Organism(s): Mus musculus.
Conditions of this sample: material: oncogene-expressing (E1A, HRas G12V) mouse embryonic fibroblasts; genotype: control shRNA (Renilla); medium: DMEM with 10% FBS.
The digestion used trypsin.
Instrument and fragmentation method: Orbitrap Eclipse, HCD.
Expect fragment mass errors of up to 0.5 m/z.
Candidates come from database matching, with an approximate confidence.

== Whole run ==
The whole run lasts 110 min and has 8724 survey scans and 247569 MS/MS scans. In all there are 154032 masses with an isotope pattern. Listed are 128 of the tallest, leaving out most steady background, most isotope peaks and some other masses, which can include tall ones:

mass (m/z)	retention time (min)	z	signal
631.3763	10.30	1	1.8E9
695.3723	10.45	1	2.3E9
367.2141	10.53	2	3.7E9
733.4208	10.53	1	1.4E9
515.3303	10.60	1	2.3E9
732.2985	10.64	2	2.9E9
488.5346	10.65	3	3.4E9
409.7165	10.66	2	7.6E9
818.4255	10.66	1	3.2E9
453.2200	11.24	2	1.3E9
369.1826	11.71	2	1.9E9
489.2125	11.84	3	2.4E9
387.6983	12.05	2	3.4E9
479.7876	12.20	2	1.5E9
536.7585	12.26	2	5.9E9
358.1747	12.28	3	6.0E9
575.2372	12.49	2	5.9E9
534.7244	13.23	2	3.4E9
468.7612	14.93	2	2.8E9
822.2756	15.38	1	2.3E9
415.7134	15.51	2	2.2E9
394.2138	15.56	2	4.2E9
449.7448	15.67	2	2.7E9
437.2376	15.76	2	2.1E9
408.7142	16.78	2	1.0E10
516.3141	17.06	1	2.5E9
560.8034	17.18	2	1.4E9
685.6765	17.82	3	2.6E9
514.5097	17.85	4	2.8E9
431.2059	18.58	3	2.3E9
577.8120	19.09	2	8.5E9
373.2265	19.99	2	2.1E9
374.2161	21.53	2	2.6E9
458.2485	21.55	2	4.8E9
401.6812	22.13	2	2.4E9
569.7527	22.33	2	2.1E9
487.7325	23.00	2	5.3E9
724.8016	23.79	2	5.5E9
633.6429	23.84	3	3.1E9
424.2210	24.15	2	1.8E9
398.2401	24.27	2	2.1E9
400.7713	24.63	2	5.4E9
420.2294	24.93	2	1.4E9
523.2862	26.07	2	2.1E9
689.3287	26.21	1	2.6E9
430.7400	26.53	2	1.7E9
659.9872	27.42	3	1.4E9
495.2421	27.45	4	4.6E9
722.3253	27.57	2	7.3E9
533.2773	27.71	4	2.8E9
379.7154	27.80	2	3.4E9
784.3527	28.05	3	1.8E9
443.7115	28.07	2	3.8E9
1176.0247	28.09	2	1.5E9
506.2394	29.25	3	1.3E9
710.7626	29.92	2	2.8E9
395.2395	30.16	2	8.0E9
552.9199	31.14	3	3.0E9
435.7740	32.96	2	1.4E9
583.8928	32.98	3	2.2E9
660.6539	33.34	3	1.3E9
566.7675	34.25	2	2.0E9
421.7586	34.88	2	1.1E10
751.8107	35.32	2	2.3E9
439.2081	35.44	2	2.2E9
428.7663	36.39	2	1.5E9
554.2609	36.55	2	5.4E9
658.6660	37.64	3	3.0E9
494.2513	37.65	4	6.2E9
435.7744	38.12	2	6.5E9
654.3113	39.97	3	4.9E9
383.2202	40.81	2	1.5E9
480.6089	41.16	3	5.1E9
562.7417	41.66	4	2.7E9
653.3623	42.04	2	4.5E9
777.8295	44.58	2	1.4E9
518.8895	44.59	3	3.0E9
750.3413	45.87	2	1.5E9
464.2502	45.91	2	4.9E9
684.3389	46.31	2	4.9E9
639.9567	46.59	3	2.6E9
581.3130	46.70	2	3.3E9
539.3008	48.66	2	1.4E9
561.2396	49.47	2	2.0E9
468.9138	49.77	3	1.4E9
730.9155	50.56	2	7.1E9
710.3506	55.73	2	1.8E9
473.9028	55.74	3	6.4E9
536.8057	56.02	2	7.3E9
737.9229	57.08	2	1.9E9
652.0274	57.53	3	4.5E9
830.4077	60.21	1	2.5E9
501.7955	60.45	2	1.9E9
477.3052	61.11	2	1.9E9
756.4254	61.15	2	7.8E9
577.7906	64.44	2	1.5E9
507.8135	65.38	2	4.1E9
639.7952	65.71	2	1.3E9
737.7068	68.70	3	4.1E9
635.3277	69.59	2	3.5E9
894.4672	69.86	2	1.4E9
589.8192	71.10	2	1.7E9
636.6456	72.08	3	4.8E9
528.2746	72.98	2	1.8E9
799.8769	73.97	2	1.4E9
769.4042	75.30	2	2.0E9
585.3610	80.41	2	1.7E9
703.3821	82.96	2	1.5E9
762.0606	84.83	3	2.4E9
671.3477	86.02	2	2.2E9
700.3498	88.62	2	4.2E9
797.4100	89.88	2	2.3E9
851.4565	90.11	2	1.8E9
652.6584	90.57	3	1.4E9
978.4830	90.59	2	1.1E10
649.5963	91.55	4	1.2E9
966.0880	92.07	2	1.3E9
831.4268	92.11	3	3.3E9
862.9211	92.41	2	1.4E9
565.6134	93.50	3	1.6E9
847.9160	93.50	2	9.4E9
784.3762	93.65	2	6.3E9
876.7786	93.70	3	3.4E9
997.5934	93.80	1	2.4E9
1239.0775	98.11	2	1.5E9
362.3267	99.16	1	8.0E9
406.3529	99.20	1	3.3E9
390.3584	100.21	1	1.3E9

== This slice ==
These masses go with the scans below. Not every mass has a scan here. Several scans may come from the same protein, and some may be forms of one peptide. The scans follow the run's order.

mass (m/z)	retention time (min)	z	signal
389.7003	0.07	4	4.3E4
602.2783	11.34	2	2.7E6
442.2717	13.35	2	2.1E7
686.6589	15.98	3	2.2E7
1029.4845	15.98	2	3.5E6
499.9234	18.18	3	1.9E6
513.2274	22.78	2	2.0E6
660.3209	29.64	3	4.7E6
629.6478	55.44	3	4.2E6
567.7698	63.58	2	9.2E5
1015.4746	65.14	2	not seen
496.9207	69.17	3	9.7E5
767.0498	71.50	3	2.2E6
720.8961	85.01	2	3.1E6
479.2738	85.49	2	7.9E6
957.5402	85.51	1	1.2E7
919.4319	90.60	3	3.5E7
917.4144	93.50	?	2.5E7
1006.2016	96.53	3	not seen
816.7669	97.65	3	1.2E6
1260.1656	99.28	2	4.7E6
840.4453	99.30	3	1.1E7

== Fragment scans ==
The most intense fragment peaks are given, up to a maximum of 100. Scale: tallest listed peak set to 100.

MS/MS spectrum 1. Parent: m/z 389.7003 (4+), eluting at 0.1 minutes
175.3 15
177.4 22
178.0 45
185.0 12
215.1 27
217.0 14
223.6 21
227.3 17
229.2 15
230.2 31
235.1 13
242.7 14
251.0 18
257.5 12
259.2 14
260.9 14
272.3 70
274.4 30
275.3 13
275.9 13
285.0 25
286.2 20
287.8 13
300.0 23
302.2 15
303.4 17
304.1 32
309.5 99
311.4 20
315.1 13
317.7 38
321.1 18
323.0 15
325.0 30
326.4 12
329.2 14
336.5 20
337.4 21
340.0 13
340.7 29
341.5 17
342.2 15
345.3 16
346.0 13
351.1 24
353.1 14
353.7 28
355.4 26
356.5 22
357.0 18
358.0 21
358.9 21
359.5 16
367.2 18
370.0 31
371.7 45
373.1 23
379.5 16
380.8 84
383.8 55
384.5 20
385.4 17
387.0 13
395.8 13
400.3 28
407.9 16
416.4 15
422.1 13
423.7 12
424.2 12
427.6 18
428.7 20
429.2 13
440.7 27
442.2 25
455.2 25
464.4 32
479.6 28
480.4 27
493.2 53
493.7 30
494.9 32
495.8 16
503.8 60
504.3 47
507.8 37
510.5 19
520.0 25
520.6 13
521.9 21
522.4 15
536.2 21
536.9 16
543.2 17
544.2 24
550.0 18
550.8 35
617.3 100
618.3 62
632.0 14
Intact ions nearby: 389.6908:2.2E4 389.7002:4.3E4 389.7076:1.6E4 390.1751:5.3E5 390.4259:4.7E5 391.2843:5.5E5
Shortlist: no peptide assigned

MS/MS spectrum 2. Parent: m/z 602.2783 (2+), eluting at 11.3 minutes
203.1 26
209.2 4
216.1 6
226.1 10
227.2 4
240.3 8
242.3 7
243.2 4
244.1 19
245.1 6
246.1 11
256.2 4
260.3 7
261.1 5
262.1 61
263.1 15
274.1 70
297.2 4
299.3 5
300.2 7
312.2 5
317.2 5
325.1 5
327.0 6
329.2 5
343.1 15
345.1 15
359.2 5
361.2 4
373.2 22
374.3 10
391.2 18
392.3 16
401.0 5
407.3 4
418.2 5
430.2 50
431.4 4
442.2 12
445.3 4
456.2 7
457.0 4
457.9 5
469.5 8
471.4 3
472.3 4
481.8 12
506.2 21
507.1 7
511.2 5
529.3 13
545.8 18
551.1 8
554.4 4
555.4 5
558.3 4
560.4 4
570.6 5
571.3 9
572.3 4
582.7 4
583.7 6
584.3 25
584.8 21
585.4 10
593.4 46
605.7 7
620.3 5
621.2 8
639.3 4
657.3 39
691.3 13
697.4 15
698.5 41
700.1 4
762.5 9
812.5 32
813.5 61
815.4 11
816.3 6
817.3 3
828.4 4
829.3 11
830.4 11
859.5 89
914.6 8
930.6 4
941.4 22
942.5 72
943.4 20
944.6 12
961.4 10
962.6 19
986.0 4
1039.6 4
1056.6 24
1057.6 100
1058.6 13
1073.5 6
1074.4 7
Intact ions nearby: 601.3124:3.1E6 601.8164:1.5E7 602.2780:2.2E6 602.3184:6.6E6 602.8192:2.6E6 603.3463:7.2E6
Shortlist:
* SDAAPAASDSKPS 0.98
Protein: Brain acid soluble protein 1 (Basp1, Q91XV3)
Fragment assignments: b2 or y2 at 203.1 | a3 at 246.1 | b3-H2O at 256.2 | b3 at 274.1 | a4 at 317.2 | b4-H2O at 327.0 | b4 at 345.1 | y4 at 418.2 | y9²⁺ at 430.2 | b5 at 442.2 | b7 at 584.3 | precursor-H2O²⁺ at 593.4 | y6 at 620.3 | y7 at 691.3 | y8 at 762.5 | y9 at 859.5

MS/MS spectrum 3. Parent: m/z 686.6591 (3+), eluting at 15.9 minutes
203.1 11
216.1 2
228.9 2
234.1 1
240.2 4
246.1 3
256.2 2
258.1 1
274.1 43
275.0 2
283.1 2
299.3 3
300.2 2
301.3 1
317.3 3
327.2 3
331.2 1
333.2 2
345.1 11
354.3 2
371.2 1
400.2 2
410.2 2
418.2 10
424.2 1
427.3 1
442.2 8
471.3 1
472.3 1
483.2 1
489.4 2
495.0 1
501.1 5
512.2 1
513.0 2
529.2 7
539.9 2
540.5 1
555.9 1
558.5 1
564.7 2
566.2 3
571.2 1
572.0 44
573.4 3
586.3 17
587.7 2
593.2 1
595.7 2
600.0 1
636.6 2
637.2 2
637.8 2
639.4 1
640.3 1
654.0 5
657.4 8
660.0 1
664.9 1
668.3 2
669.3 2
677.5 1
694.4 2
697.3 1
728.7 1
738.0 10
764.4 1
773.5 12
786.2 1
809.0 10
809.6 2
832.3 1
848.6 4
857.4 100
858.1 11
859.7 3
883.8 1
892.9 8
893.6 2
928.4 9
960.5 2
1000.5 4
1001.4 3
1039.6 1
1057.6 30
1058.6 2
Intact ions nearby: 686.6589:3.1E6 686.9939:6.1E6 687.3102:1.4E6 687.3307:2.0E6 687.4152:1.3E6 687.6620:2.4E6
Compared with scan 2, the neutral mass is about 854.41 Da heavier. Recurring here: that scan's b3, b4 and b5. Shifted by that mass, divided by the ion's charge: that scan's y9²⁺ to 857.4 (y18²⁺ here).
Shortlist:
* SDAAPAASDSKPSSAEPAPSSK 0.98
Protein: Brain acid soluble protein 1 (Basp1, Q91XV3)
Fragment assignments: b2 at 203.1 | y2-H2O at 216.1 | a3 at 246.1 | b3 at 274.1 | b4-H2O at 327.2 | b4 at 345.1 | y4 at 418.2 | b5 at 442.2 | b11²⁺ at 501.1 | y11²⁺ at 529.2 | b7-H2O at 566.2 | y18³⁺ at 572.0 | y6 at 586.3 | y14²⁺ at 694.4 | y15²⁺ at 738.0 | y16²⁺ at 773.5 | y17²⁺ at 809.0 | y18-H2O²⁺ at 848.6 | y18²⁺ at 857.4 | y19²⁺ at 892.9 | y20²⁺ at 928.4 | y10 at 960.5 | y11 at 1057.6 | y11+i at 1058.6

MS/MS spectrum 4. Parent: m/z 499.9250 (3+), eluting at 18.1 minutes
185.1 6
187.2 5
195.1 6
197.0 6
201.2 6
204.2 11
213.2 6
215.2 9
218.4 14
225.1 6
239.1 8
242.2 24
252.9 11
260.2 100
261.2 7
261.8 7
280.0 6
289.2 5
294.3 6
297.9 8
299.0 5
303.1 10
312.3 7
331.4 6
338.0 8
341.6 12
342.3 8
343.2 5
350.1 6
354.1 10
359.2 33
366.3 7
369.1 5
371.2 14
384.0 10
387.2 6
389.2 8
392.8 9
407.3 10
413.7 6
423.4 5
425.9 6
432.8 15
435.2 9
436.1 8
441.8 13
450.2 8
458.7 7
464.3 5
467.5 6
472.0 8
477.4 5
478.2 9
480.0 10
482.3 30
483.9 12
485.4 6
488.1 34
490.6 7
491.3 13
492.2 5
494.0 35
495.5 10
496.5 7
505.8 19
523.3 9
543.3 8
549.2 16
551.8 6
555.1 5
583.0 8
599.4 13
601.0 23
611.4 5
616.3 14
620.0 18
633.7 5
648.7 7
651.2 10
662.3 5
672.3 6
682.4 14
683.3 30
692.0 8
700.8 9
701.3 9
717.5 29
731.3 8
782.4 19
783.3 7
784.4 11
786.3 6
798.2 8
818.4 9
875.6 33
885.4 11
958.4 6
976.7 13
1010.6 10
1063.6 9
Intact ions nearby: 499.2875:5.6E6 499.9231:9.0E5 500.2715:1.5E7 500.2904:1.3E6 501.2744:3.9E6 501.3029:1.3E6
Shortlist:
* PVTHSTGSDQVELK 0.99
Protein: CST complex subunit STN1 (Stn1, Q8K2X3)
Fragment assignments: b2 at 197.0 | b4²⁺ at 218.4 | y2-H2O at 242.2 | y2 at 260.2 | y3-H2O at 371.2 | b8²⁺ at 384.0 | y3 at 389.2 | b9-H2O²⁺ at 432.8 | b4 at 435.2 | b9²⁺ at 441.8 | y4 at 488.1 | precursor-H2O³⁺ at 494.0 | b10²⁺ at 505.8 | y5-NH3 at 599.4 | y11²⁺ at 601.0 | y5 at 616.3 | b12²⁺ at 620.0 | y12²⁺ at 651.2 | b7-H2O at 662.3 | y13²⁺ at 700.8 | y6 at 731.3 | y7 at 818.4 | y8 at 875.6 | y9 at 976.7 | b10 at 1010.6 | y10 at 1063.6

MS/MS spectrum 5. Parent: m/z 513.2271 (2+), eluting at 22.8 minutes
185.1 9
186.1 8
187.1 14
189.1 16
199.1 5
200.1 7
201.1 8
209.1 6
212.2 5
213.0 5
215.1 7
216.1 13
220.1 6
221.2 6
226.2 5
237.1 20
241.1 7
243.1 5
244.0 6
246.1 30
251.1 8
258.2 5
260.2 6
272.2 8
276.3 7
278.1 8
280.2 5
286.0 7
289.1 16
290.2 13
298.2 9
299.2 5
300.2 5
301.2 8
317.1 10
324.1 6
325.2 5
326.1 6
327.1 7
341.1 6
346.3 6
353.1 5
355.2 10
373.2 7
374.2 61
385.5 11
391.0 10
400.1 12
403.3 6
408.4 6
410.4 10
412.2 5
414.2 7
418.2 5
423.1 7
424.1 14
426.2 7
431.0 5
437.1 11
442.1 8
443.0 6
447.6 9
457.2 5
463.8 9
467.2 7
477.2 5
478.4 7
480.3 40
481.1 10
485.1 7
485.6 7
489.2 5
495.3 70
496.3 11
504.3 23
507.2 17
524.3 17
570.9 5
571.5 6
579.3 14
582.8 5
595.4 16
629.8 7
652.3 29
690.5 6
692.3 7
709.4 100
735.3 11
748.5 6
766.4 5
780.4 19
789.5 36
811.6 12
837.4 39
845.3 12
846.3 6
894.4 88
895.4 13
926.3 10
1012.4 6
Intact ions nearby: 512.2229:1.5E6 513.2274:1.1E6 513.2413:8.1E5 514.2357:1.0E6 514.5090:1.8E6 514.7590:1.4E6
Shortlist:
* MGGAGGASFDR 0.99
Protein: Heterogeneous nuclear ribonucleoprotein M (Hnrnpm, Q9D0E1)
Fragment assignments: b2 at 189.1 | b3 at 246.1 | a4 or y5-H2O²⁺ at 289.1 | y2 at 290.2 | y5²⁺ at 298.2 | b4 at 317.1 | y7²⁺ at 355.2 | b5 at 374.2 | y8²⁺ at 391.0 | a6 at 403.3 | y3 at 437.1 | precursor-H2O²⁺ at 504.3 | y4 at 524.3 | y5 at 595.4 | y6 at 652.3 | y7-NH3 at 692.3 | y7 at 709.4 | y8 at 780.4 | y9 at 837.4 | y10 at 894.4 | y10+i at 895.4

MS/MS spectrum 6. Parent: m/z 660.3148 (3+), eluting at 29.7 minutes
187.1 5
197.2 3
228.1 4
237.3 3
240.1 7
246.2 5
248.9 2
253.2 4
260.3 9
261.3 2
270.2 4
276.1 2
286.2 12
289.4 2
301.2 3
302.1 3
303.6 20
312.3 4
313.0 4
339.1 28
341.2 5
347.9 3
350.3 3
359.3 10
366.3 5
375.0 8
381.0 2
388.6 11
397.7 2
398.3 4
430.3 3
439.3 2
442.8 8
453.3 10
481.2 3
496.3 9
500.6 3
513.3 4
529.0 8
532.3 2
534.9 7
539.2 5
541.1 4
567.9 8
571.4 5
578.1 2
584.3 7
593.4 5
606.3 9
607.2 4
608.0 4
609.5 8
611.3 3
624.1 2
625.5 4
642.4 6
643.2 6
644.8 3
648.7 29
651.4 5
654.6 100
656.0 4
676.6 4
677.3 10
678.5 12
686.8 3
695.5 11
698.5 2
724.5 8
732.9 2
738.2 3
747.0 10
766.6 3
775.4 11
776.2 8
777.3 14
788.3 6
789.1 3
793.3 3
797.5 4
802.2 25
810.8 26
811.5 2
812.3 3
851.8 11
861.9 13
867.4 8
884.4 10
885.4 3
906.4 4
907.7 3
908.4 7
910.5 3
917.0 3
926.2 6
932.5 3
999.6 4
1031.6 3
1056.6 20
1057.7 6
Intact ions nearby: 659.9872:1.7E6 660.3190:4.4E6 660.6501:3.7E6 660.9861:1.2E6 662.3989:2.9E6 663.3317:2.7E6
Shortlist:
* QQTQ[+0.9840]HAVEGDC[+57.0215]DIHVLK 0.95
Protein: Alpha-2-HS-glycoprotein (AHSG, P12763, Bos taurus), a common contaminant
Fragment assignments: y2 at 260.3 | y3 at 359.3 | b8-H2O²⁺ at 453.3 | y4 at 496.3 | y9²⁺ at 529.0 | b5-H2O at 606.3 | b5-H2O+i at 607.2 | y5 at 609.5 | precursor-H2O³⁺ at 654.6 | y12²⁺ at 678.5 | b6 at 695.5 | y6 at 724.5 | y13²⁺ at 747.0 | b7-NH3 at 777.3 | b14²⁺ at 810.8 | y15²⁺ at 861.9 | y7 at 884.4 | y7+i at 885.4 | y8 at 999.6 | y9 at 1056.6 | y9+i at 1057.7

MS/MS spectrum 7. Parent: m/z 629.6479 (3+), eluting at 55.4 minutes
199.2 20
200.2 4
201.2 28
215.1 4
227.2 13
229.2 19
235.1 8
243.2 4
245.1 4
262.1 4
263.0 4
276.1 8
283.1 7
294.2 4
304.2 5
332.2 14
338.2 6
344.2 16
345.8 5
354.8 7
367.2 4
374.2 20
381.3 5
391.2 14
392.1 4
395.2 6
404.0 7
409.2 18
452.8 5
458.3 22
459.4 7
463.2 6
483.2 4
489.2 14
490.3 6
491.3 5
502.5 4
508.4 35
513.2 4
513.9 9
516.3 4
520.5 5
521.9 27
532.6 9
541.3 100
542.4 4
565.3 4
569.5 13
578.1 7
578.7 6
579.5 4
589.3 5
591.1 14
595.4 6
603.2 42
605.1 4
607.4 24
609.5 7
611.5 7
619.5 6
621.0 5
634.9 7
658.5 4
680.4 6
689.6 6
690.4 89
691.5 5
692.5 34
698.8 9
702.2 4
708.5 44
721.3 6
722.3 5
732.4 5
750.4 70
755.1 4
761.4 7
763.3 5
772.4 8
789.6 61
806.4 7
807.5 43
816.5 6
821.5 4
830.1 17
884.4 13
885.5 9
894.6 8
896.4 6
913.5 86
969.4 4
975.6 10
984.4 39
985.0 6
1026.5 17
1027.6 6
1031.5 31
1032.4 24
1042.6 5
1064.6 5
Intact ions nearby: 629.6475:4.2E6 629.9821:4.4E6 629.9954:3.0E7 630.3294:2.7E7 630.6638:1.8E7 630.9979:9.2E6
Shortlist:
* VEDFQIEGYNPHPTIK 0.99
Protein: Thymidylate synthase (Tyms, P07607)
Fragment assignments: a2 at 201.2 | b2 at 229.2 | y2-NH3 at 243.2 | b3 at 344.2 | y4 at 458.3 | y4+i at 459.4 | y9²⁺ at 513.9 | b9²⁺ at 541.3 | y10-H2O²⁺ at 569.5 | y5 at 595.4 | y11²⁺ at 634.9 | y6 at 692.5 | y12²⁺ at 698.8 | b6 at 732.4 | y13²⁺ at 772.4 | y7 at 806.4 | y14²⁺ at 830.1 | y15²⁺ at 894.6 | y8 at 969.4 | y9 at 1026.5 | y9+i at 1027.6

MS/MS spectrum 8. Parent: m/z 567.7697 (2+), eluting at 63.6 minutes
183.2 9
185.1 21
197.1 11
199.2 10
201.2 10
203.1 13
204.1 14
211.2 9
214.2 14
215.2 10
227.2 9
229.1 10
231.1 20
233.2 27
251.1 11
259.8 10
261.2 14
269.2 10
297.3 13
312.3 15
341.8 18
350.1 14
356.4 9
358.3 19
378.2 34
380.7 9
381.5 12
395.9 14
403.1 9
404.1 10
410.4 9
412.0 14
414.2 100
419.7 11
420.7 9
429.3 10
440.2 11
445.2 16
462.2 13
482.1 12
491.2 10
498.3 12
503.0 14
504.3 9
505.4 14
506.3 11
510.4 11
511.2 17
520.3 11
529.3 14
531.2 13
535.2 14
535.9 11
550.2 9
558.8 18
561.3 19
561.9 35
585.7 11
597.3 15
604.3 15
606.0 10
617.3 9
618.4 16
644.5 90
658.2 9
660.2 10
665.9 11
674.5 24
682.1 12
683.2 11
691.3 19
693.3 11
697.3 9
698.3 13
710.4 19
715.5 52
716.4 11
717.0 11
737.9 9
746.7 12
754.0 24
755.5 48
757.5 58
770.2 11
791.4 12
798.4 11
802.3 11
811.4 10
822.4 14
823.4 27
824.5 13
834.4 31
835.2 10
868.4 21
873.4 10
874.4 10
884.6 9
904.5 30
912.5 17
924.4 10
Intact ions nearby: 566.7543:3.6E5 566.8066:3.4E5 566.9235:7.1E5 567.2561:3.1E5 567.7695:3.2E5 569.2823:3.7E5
Shortlist:
* DDFIDDPGLK 0.99
Protein: DNA-directed RNA polymerase III subunit RPC4 (Polr3d, Q91WD1)
Fragment assignments: a2 at 203.1 | b2 at 231.1 | a3 at 350.1 | b3 at 378.2 | y4 at 414.2 | b4 at 491.2 | y5 at 529.3 | precursor-H2O²⁺ at 558.8 | y6 at 644.5 | y7 at 757.5 | y8 at 904.5

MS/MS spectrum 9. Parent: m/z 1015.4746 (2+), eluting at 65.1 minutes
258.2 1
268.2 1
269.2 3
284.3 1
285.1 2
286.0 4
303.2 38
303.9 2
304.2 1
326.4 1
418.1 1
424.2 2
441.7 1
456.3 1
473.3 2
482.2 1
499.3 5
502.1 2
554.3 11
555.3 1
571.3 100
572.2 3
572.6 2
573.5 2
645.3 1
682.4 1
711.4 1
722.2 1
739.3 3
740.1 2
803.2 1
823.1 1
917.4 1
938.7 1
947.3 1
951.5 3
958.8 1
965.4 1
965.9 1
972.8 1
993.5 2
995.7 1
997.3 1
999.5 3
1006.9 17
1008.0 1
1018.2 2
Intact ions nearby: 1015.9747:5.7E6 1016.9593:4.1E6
Shortlist:
* REGIDPAPYYWYTDQR 0.99
Protein: Asparagine--tRNA ligase, cytoplasmic (Nars1, Q8BP47)
Fragment assignments: b2-NH3 at 269.2 | y2 at 303.2 | b5-NH3 at 554.3 | b5-NH3+i at 555.3 | b5 at 571.3 | b5+i at 572.2 | b7 at 739.3 | b9 at 999.5

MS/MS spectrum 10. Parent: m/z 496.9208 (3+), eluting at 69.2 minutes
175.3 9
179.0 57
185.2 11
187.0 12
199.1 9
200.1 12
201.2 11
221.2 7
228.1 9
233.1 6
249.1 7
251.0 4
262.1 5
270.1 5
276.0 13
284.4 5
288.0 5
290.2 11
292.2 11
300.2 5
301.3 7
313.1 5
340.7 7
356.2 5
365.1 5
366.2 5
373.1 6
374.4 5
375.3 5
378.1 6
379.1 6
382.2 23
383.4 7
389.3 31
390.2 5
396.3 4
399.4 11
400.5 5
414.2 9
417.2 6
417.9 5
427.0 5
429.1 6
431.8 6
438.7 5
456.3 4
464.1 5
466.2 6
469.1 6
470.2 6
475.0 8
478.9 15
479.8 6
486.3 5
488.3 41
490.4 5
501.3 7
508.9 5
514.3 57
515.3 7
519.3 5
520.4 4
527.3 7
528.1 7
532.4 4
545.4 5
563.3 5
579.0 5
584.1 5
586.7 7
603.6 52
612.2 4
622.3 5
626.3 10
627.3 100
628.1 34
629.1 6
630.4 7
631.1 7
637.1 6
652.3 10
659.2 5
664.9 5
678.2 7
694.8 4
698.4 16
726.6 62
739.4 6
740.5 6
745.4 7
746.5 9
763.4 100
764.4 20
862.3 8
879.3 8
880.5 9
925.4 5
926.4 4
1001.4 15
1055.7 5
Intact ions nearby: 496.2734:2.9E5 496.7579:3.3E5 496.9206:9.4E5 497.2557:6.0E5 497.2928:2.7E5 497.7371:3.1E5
Shortlist:
* RLEDLVC[+57.0215]DVVDR 0.99
Protein: Asparagine--tRNA ligase, cytoplasmic (Nars1, Q8BP47)
Fragment assignments: y1 at 175.3 | b3²⁺ at 200.1 | b2 at 270.1 | y2 at 290.2 | y6²⁺ or b3-NH3 at 382.2 | y3 at 389.3 | y3+i at 390.2 | b3 at 399.4 | y4 or y8²⁺ at 488.3 | b4 at 514.3 | b4+i at 515.3 | y5 at 603.6 | b5 at 627.3 | b5+i at 628.1 | b6 at 726.6 | y6-NH3 at 746.5 | y6 at 763.4 | y6+i at 764.4 | b8 at 1001.4

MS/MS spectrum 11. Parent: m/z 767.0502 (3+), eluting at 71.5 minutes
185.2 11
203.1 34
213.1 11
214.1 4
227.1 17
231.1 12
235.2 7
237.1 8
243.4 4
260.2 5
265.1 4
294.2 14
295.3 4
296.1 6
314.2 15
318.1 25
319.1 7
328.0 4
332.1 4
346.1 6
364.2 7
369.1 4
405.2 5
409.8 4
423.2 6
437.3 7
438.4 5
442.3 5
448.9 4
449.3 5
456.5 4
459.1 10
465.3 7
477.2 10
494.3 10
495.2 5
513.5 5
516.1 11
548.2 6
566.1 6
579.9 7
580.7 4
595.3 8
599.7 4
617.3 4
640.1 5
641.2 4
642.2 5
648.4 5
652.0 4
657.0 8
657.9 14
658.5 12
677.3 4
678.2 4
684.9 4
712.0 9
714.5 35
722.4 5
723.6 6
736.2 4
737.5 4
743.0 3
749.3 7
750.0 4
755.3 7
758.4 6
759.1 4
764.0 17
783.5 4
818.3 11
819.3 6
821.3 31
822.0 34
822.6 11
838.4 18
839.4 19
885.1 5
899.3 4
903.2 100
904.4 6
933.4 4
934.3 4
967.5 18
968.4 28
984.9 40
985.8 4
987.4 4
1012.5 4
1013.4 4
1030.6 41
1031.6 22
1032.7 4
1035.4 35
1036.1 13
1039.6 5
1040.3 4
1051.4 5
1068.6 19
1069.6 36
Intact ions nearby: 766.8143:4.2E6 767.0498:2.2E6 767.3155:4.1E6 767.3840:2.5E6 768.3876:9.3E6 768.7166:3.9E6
Shortlist:
* ETTYYDVLGVKPN[+0.9840]ATQEELK 0.80
* ETTYYDVLGVKPNATQ[+0.9840]EELK 0.10
Protein: DnaJ homolog subfamily A member 1 (Dnaja1, P63037)
Fragment assignments, taking the likeliest candidate: a2 at 203.1 | b2-H2O at 213.1 | b2 at 231.1 | y2 at 260.2 | b3-H2O at 314.2 | b3 at 332.1 | b4-H2O at 477.2 | y9²⁺ at 516.1 | y17³⁺ at 657.0 | y12²⁺ at 657.9 | y13²⁺ at 714.5 | y14²⁺ at 764.0 | y7 at 818.3 | y7+i at 819.3 | y15²⁺ at 821.3 | y16²⁺ at 903.2 | y8 at 933.4 | b8-H2O at 967.5 | y17²⁺ at 984.9 | y9 at 1030.6 | y9+i at 1031.6 | y18²⁺ at 1035.4

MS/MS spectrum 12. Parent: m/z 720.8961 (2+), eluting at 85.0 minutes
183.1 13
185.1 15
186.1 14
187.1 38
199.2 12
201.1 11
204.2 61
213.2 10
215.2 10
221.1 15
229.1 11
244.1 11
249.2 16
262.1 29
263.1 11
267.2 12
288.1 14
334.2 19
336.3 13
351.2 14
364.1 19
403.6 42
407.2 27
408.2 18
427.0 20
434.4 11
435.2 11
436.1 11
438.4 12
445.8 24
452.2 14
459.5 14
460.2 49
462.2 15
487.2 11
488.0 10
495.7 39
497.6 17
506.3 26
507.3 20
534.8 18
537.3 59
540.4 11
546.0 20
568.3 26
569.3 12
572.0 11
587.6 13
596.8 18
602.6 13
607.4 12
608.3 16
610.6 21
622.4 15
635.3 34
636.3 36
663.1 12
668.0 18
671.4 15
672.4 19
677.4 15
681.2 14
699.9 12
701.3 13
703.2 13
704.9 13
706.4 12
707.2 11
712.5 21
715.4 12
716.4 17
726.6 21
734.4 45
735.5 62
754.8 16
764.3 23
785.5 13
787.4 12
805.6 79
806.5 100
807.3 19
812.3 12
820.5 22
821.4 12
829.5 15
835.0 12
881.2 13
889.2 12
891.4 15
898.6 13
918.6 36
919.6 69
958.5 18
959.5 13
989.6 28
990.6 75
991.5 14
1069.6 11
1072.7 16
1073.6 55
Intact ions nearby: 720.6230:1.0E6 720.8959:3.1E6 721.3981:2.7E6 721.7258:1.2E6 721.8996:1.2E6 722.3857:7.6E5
Shortlist:
* VVHAVEVALATFNA 0.99
Protein: Alpha-2-HS-glycoprotein (AHSG, P12763, Bos taurus), a common contaminant
Fragment assignments: y2-NH3 at 187.1 | b2 at 199.2 | y2 at 204.2 | y3-NH3 at 334.2 | b3 at 336.3 | y3 at 351.2 | b4 at 407.2 | y4-NH3 at 435.2 | y4 at 452.2 | b5 at 506.3 | a6 at 607.4 | b6 at 635.3 | y6 at 636.3 | b7-H2O at 716.4 | b7 at 734.4 | b8 at 805.6 | y8 at 806.5 | y8+i at 807.3 | b9 at 918.6 | b10 at 989.6 | b11-H2O at 1072.7

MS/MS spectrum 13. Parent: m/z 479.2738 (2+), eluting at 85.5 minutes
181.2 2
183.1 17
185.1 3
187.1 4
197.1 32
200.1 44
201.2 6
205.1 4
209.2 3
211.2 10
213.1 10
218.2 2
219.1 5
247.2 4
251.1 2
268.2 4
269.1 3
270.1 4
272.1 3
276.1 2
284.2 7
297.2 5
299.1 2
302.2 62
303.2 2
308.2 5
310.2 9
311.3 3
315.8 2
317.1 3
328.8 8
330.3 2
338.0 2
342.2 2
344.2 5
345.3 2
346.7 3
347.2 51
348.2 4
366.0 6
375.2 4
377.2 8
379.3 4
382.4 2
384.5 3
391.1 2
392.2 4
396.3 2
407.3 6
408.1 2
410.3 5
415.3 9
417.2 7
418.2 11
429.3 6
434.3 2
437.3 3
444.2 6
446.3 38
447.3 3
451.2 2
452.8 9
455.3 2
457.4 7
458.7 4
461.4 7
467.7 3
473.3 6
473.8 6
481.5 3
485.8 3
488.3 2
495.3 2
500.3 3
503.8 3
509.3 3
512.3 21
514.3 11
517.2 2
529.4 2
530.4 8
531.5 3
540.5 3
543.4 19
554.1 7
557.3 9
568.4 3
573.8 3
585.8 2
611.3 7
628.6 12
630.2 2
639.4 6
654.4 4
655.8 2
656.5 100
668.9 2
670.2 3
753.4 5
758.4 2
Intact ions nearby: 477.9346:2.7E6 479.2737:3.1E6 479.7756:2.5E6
Shortlist:
* AQFVPLPVS 0.99
Protein: Alpha-2-HS-glycoprotein (AHSG, P12763, Bos taurus), a common contaminant
Fragment assignments: b2-NH3 at 183.1 | y2-H2O at 187.1 | b2 at 200.1 | y2 at 205.1 | y3 at 302.2 | b3 at 347.2 | y4 at 415.3 | b4-NH3 at 429.3 | b4 at 446.3 | b4+i at 447.3 | y5 at 512.3 | b5 at 543.4 | b6-NH3 at 639.4 | b6 at 656.5 | b7 at 753.4 | y7 at 758.4

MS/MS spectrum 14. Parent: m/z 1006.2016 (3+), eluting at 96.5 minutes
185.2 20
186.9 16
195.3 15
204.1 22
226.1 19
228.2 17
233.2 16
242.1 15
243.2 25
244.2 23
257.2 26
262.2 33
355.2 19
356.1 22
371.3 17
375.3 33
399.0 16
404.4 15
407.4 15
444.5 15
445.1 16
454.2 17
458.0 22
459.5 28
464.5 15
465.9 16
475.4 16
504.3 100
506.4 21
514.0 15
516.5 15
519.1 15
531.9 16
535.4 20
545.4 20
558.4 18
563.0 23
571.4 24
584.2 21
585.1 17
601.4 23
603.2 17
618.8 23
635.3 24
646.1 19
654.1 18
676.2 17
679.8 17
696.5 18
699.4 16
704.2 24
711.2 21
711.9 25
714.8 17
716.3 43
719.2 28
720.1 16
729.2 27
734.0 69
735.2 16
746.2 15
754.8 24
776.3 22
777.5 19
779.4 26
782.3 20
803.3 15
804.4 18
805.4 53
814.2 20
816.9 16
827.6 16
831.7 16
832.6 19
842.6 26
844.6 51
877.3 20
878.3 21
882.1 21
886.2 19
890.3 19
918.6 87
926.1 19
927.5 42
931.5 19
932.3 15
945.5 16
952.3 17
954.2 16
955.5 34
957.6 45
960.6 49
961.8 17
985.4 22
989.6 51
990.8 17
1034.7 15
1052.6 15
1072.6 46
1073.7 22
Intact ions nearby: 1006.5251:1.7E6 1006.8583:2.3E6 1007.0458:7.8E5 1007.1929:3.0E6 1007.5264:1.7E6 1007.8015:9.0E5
Against scan 12, this peptide measures about 1575.81 Da heavier. Recurring here: that scan's b5, b6, b8, b9 and b10.
Shortlist:
* VVHAVEVALATFNAESNGSYLQLVEISR 0.90
Protein: Alpha-2-HS-glycoprotein (AHSG, P12763, Bos taurus), a common contaminant
Fragment assignments: b4²⁺ at 204.1 | y2 at 262.2 | y3 at 375.3 | y4 at 504.3 | b5 at 506.4 | b6 at 635.3 | y6-NH3 at 699.4 | b14²⁺ at 711.9 | y6 at 716.3 | b8 at 805.4 | y7 at 844.6 | b17²⁺ at 877.3 | b9 at 918.6 | y8 at 957.6 | b10 at 989.6 | b11-H2O at 1072.6 | b11-H2O+i at 1073.7

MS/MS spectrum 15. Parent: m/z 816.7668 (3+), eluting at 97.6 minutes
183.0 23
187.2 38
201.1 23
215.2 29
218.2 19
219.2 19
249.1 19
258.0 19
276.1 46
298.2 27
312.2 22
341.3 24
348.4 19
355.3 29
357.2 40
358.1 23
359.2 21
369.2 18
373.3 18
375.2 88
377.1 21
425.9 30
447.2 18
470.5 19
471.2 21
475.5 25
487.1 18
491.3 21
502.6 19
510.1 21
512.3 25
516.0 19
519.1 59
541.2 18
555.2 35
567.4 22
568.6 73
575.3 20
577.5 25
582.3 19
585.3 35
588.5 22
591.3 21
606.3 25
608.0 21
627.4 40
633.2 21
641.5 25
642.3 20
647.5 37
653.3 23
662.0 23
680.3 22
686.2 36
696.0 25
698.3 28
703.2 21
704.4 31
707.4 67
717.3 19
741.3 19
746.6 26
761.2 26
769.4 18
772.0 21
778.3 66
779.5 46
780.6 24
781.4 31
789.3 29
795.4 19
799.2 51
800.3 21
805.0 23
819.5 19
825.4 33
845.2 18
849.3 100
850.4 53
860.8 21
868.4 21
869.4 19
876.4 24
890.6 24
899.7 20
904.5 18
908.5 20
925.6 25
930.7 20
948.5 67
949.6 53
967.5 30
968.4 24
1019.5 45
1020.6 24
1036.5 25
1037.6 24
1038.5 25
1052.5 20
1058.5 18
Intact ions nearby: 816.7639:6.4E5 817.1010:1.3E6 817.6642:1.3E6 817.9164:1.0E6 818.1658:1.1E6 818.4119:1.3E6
Shortlist:
* QFVPLPVSVSVEFAVAATDC[+57.0215]IAK 0.99
Protein: Alpha-2-HS-glycoprotein (AHSG, P12763, Bos taurus), a common contaminant
Fragment assignments: y2-NH3 at 201.1 | y2 at 218.2 | b2 at 276.1 | b3-H2O at 357.2 | b3 at 375.2 | y4 at 491.3 | b11²⁺ at 577.5 | b5 at 585.3 | y5 at 606.3 | y6 at 707.4 | y14²⁺ at 741.3 | y7 at 778.3 | b7 at 781.4 | y8 at 849.3 | y8+i at 850.4 | b8 at 868.4 | y9 at 948.5 | b9 at 967.5 | y10 at 1019.5 | y10+i at 1020.6 | b10-H2O at 1036.5

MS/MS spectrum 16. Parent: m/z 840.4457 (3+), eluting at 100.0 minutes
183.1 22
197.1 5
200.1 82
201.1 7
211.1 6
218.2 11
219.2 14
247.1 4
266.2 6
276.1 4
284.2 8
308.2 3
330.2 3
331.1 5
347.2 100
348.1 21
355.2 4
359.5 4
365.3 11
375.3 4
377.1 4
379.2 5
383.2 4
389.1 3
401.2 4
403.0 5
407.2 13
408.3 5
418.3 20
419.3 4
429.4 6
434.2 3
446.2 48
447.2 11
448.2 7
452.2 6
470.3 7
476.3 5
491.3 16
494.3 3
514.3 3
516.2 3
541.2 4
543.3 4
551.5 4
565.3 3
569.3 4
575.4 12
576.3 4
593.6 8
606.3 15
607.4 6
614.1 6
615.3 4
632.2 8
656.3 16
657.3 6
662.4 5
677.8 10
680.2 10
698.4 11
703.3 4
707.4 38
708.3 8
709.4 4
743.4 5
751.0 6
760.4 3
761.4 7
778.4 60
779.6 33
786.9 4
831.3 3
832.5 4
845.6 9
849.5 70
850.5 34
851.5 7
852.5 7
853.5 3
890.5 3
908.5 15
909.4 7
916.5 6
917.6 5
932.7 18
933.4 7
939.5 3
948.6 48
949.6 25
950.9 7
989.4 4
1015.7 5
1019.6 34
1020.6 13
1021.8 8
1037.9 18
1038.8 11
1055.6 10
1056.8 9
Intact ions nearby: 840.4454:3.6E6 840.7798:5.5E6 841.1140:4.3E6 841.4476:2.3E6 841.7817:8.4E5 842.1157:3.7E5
Compared with scan 15, the neutral mass is about 71.04 Da heavier. Recurring here: that scan's y2, y4, y5, y6, y7, y8, y9 and y10. Moved by the same mass: scan 15's b2 to 347.2 (b3 here), b3 to 446.2 (b4 here), b5 to 656.3 (b6 here), b8 to 939.5 (b9 here).
Shortlist:
* AQFVPLPVSVSVEFAVAATDC[+57.0215]IAK 0.99
Protein: Alpha-2-HS-glycoprotein (AHSG, P12763, Bos taurus), a common contaminant
Fragment assignments: b2-NH3 at 183.1 | b2 at 200.1 | y2 at 218.2 | b3-NH3 at 330.2 | b3 at 347.2 | b4 at 446.2 | b4+i at 447.2 | y4 at 491.3 | b5 at 543.3 | y5 at 606.3 | y5+i at 607.4 | b6 at 656.3 | b6+i at 657.3 | b13²⁺ at 677.8 | y6 at 707.4 | y6+i at 708.3 | y7-H2O at 760.4 | y7-NH3 at 761.4 | y7 at 778.4 | y8-NH3 at 832.5 | y8 at 849.5 | y8+i at 850.5 | y18²⁺ at 932.7 | b9 at 939.5 | y9 at 948.6 | y9+i at 949.6 | y10 at 1019.6 | y20²⁺ at 1037.9

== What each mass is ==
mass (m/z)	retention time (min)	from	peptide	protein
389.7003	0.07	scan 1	unlabelled	-
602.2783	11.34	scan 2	SDAAPAASDSKPS	Basp1
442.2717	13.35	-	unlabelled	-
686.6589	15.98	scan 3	SDAAPAASDSKPSSAEPAPSSK	Basp1
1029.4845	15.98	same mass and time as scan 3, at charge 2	SDAAPAASDSKPSSAEPAPSSK	Basp1
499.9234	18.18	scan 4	PVTHSTGSDQVELK	Stn1
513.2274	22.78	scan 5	MGGAGGASFDR	Hnrnpm
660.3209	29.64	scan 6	QQTQ[+0.9840]HAVEGDC[+57.0215]DIHVLK	AHSG of Bos taurus, a contaminant
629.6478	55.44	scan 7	VEDFQIEGYNPHPTIK	Tyms
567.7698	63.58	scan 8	DDFIDDPGLK	Polr3d
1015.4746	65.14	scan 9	REGIDPAPYYWYTDQR	Nars1
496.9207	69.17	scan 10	RLEDLVC[+57.0215]DVVDR	Nars1
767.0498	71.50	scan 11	ETTYYDVLGVKPN[+0.9840]ATQEELK (site uncertain)	Dnaja1
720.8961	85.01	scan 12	VVHAVEVALATFNA	AHSG of Bos taurus, a contaminant
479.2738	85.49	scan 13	AQFVPLPVS	AHSG of Bos taurus, a contaminant
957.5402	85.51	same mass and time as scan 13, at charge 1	AQFVPLPVS	AHSG of Bos taurus, a contaminant
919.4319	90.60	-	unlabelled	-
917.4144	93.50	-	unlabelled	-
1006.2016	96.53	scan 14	VVHAVEVALATFNAESNGSYLQLVEISR	AHSG of Bos taurus, a contaminant
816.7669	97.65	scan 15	QFVPLPVSVSVEFAVAATDC[+57.0215]IAK	AHSG of Bos taurus, a contaminant
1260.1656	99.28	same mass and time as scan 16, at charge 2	AQFVPLPVSVSVEFAVAATDC[+57.0215]IAK	AHSG of Bos taurus, a contaminant
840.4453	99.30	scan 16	AQFVPLPVSVSVEFAVAATDC[+57.0215]IAK	AHSG of Bos taurus, a contaminant

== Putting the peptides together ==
- Scans 2 and 3: 2 peptides of Brain acid soluble protein 1 (Basp1, Q91XV3). These scans cover residues 160-181 of its 226 residues.
- Scans 6, 12, 13, 14, 15 and 16: 6 peptides of Alpha-2-HS-glycoprotein (AHSG, P12763, Bos taurus), a common contaminant. These scans cover residues 104-120 and 160-211 of its 359 residues.
- Scans 9 and 10: 2 peptides of Asparagine--tRNA ligase, cytoplasmic (Nars1, Q8BP47). These scans cover residues 364-375 and 502-517 of its 559 residues.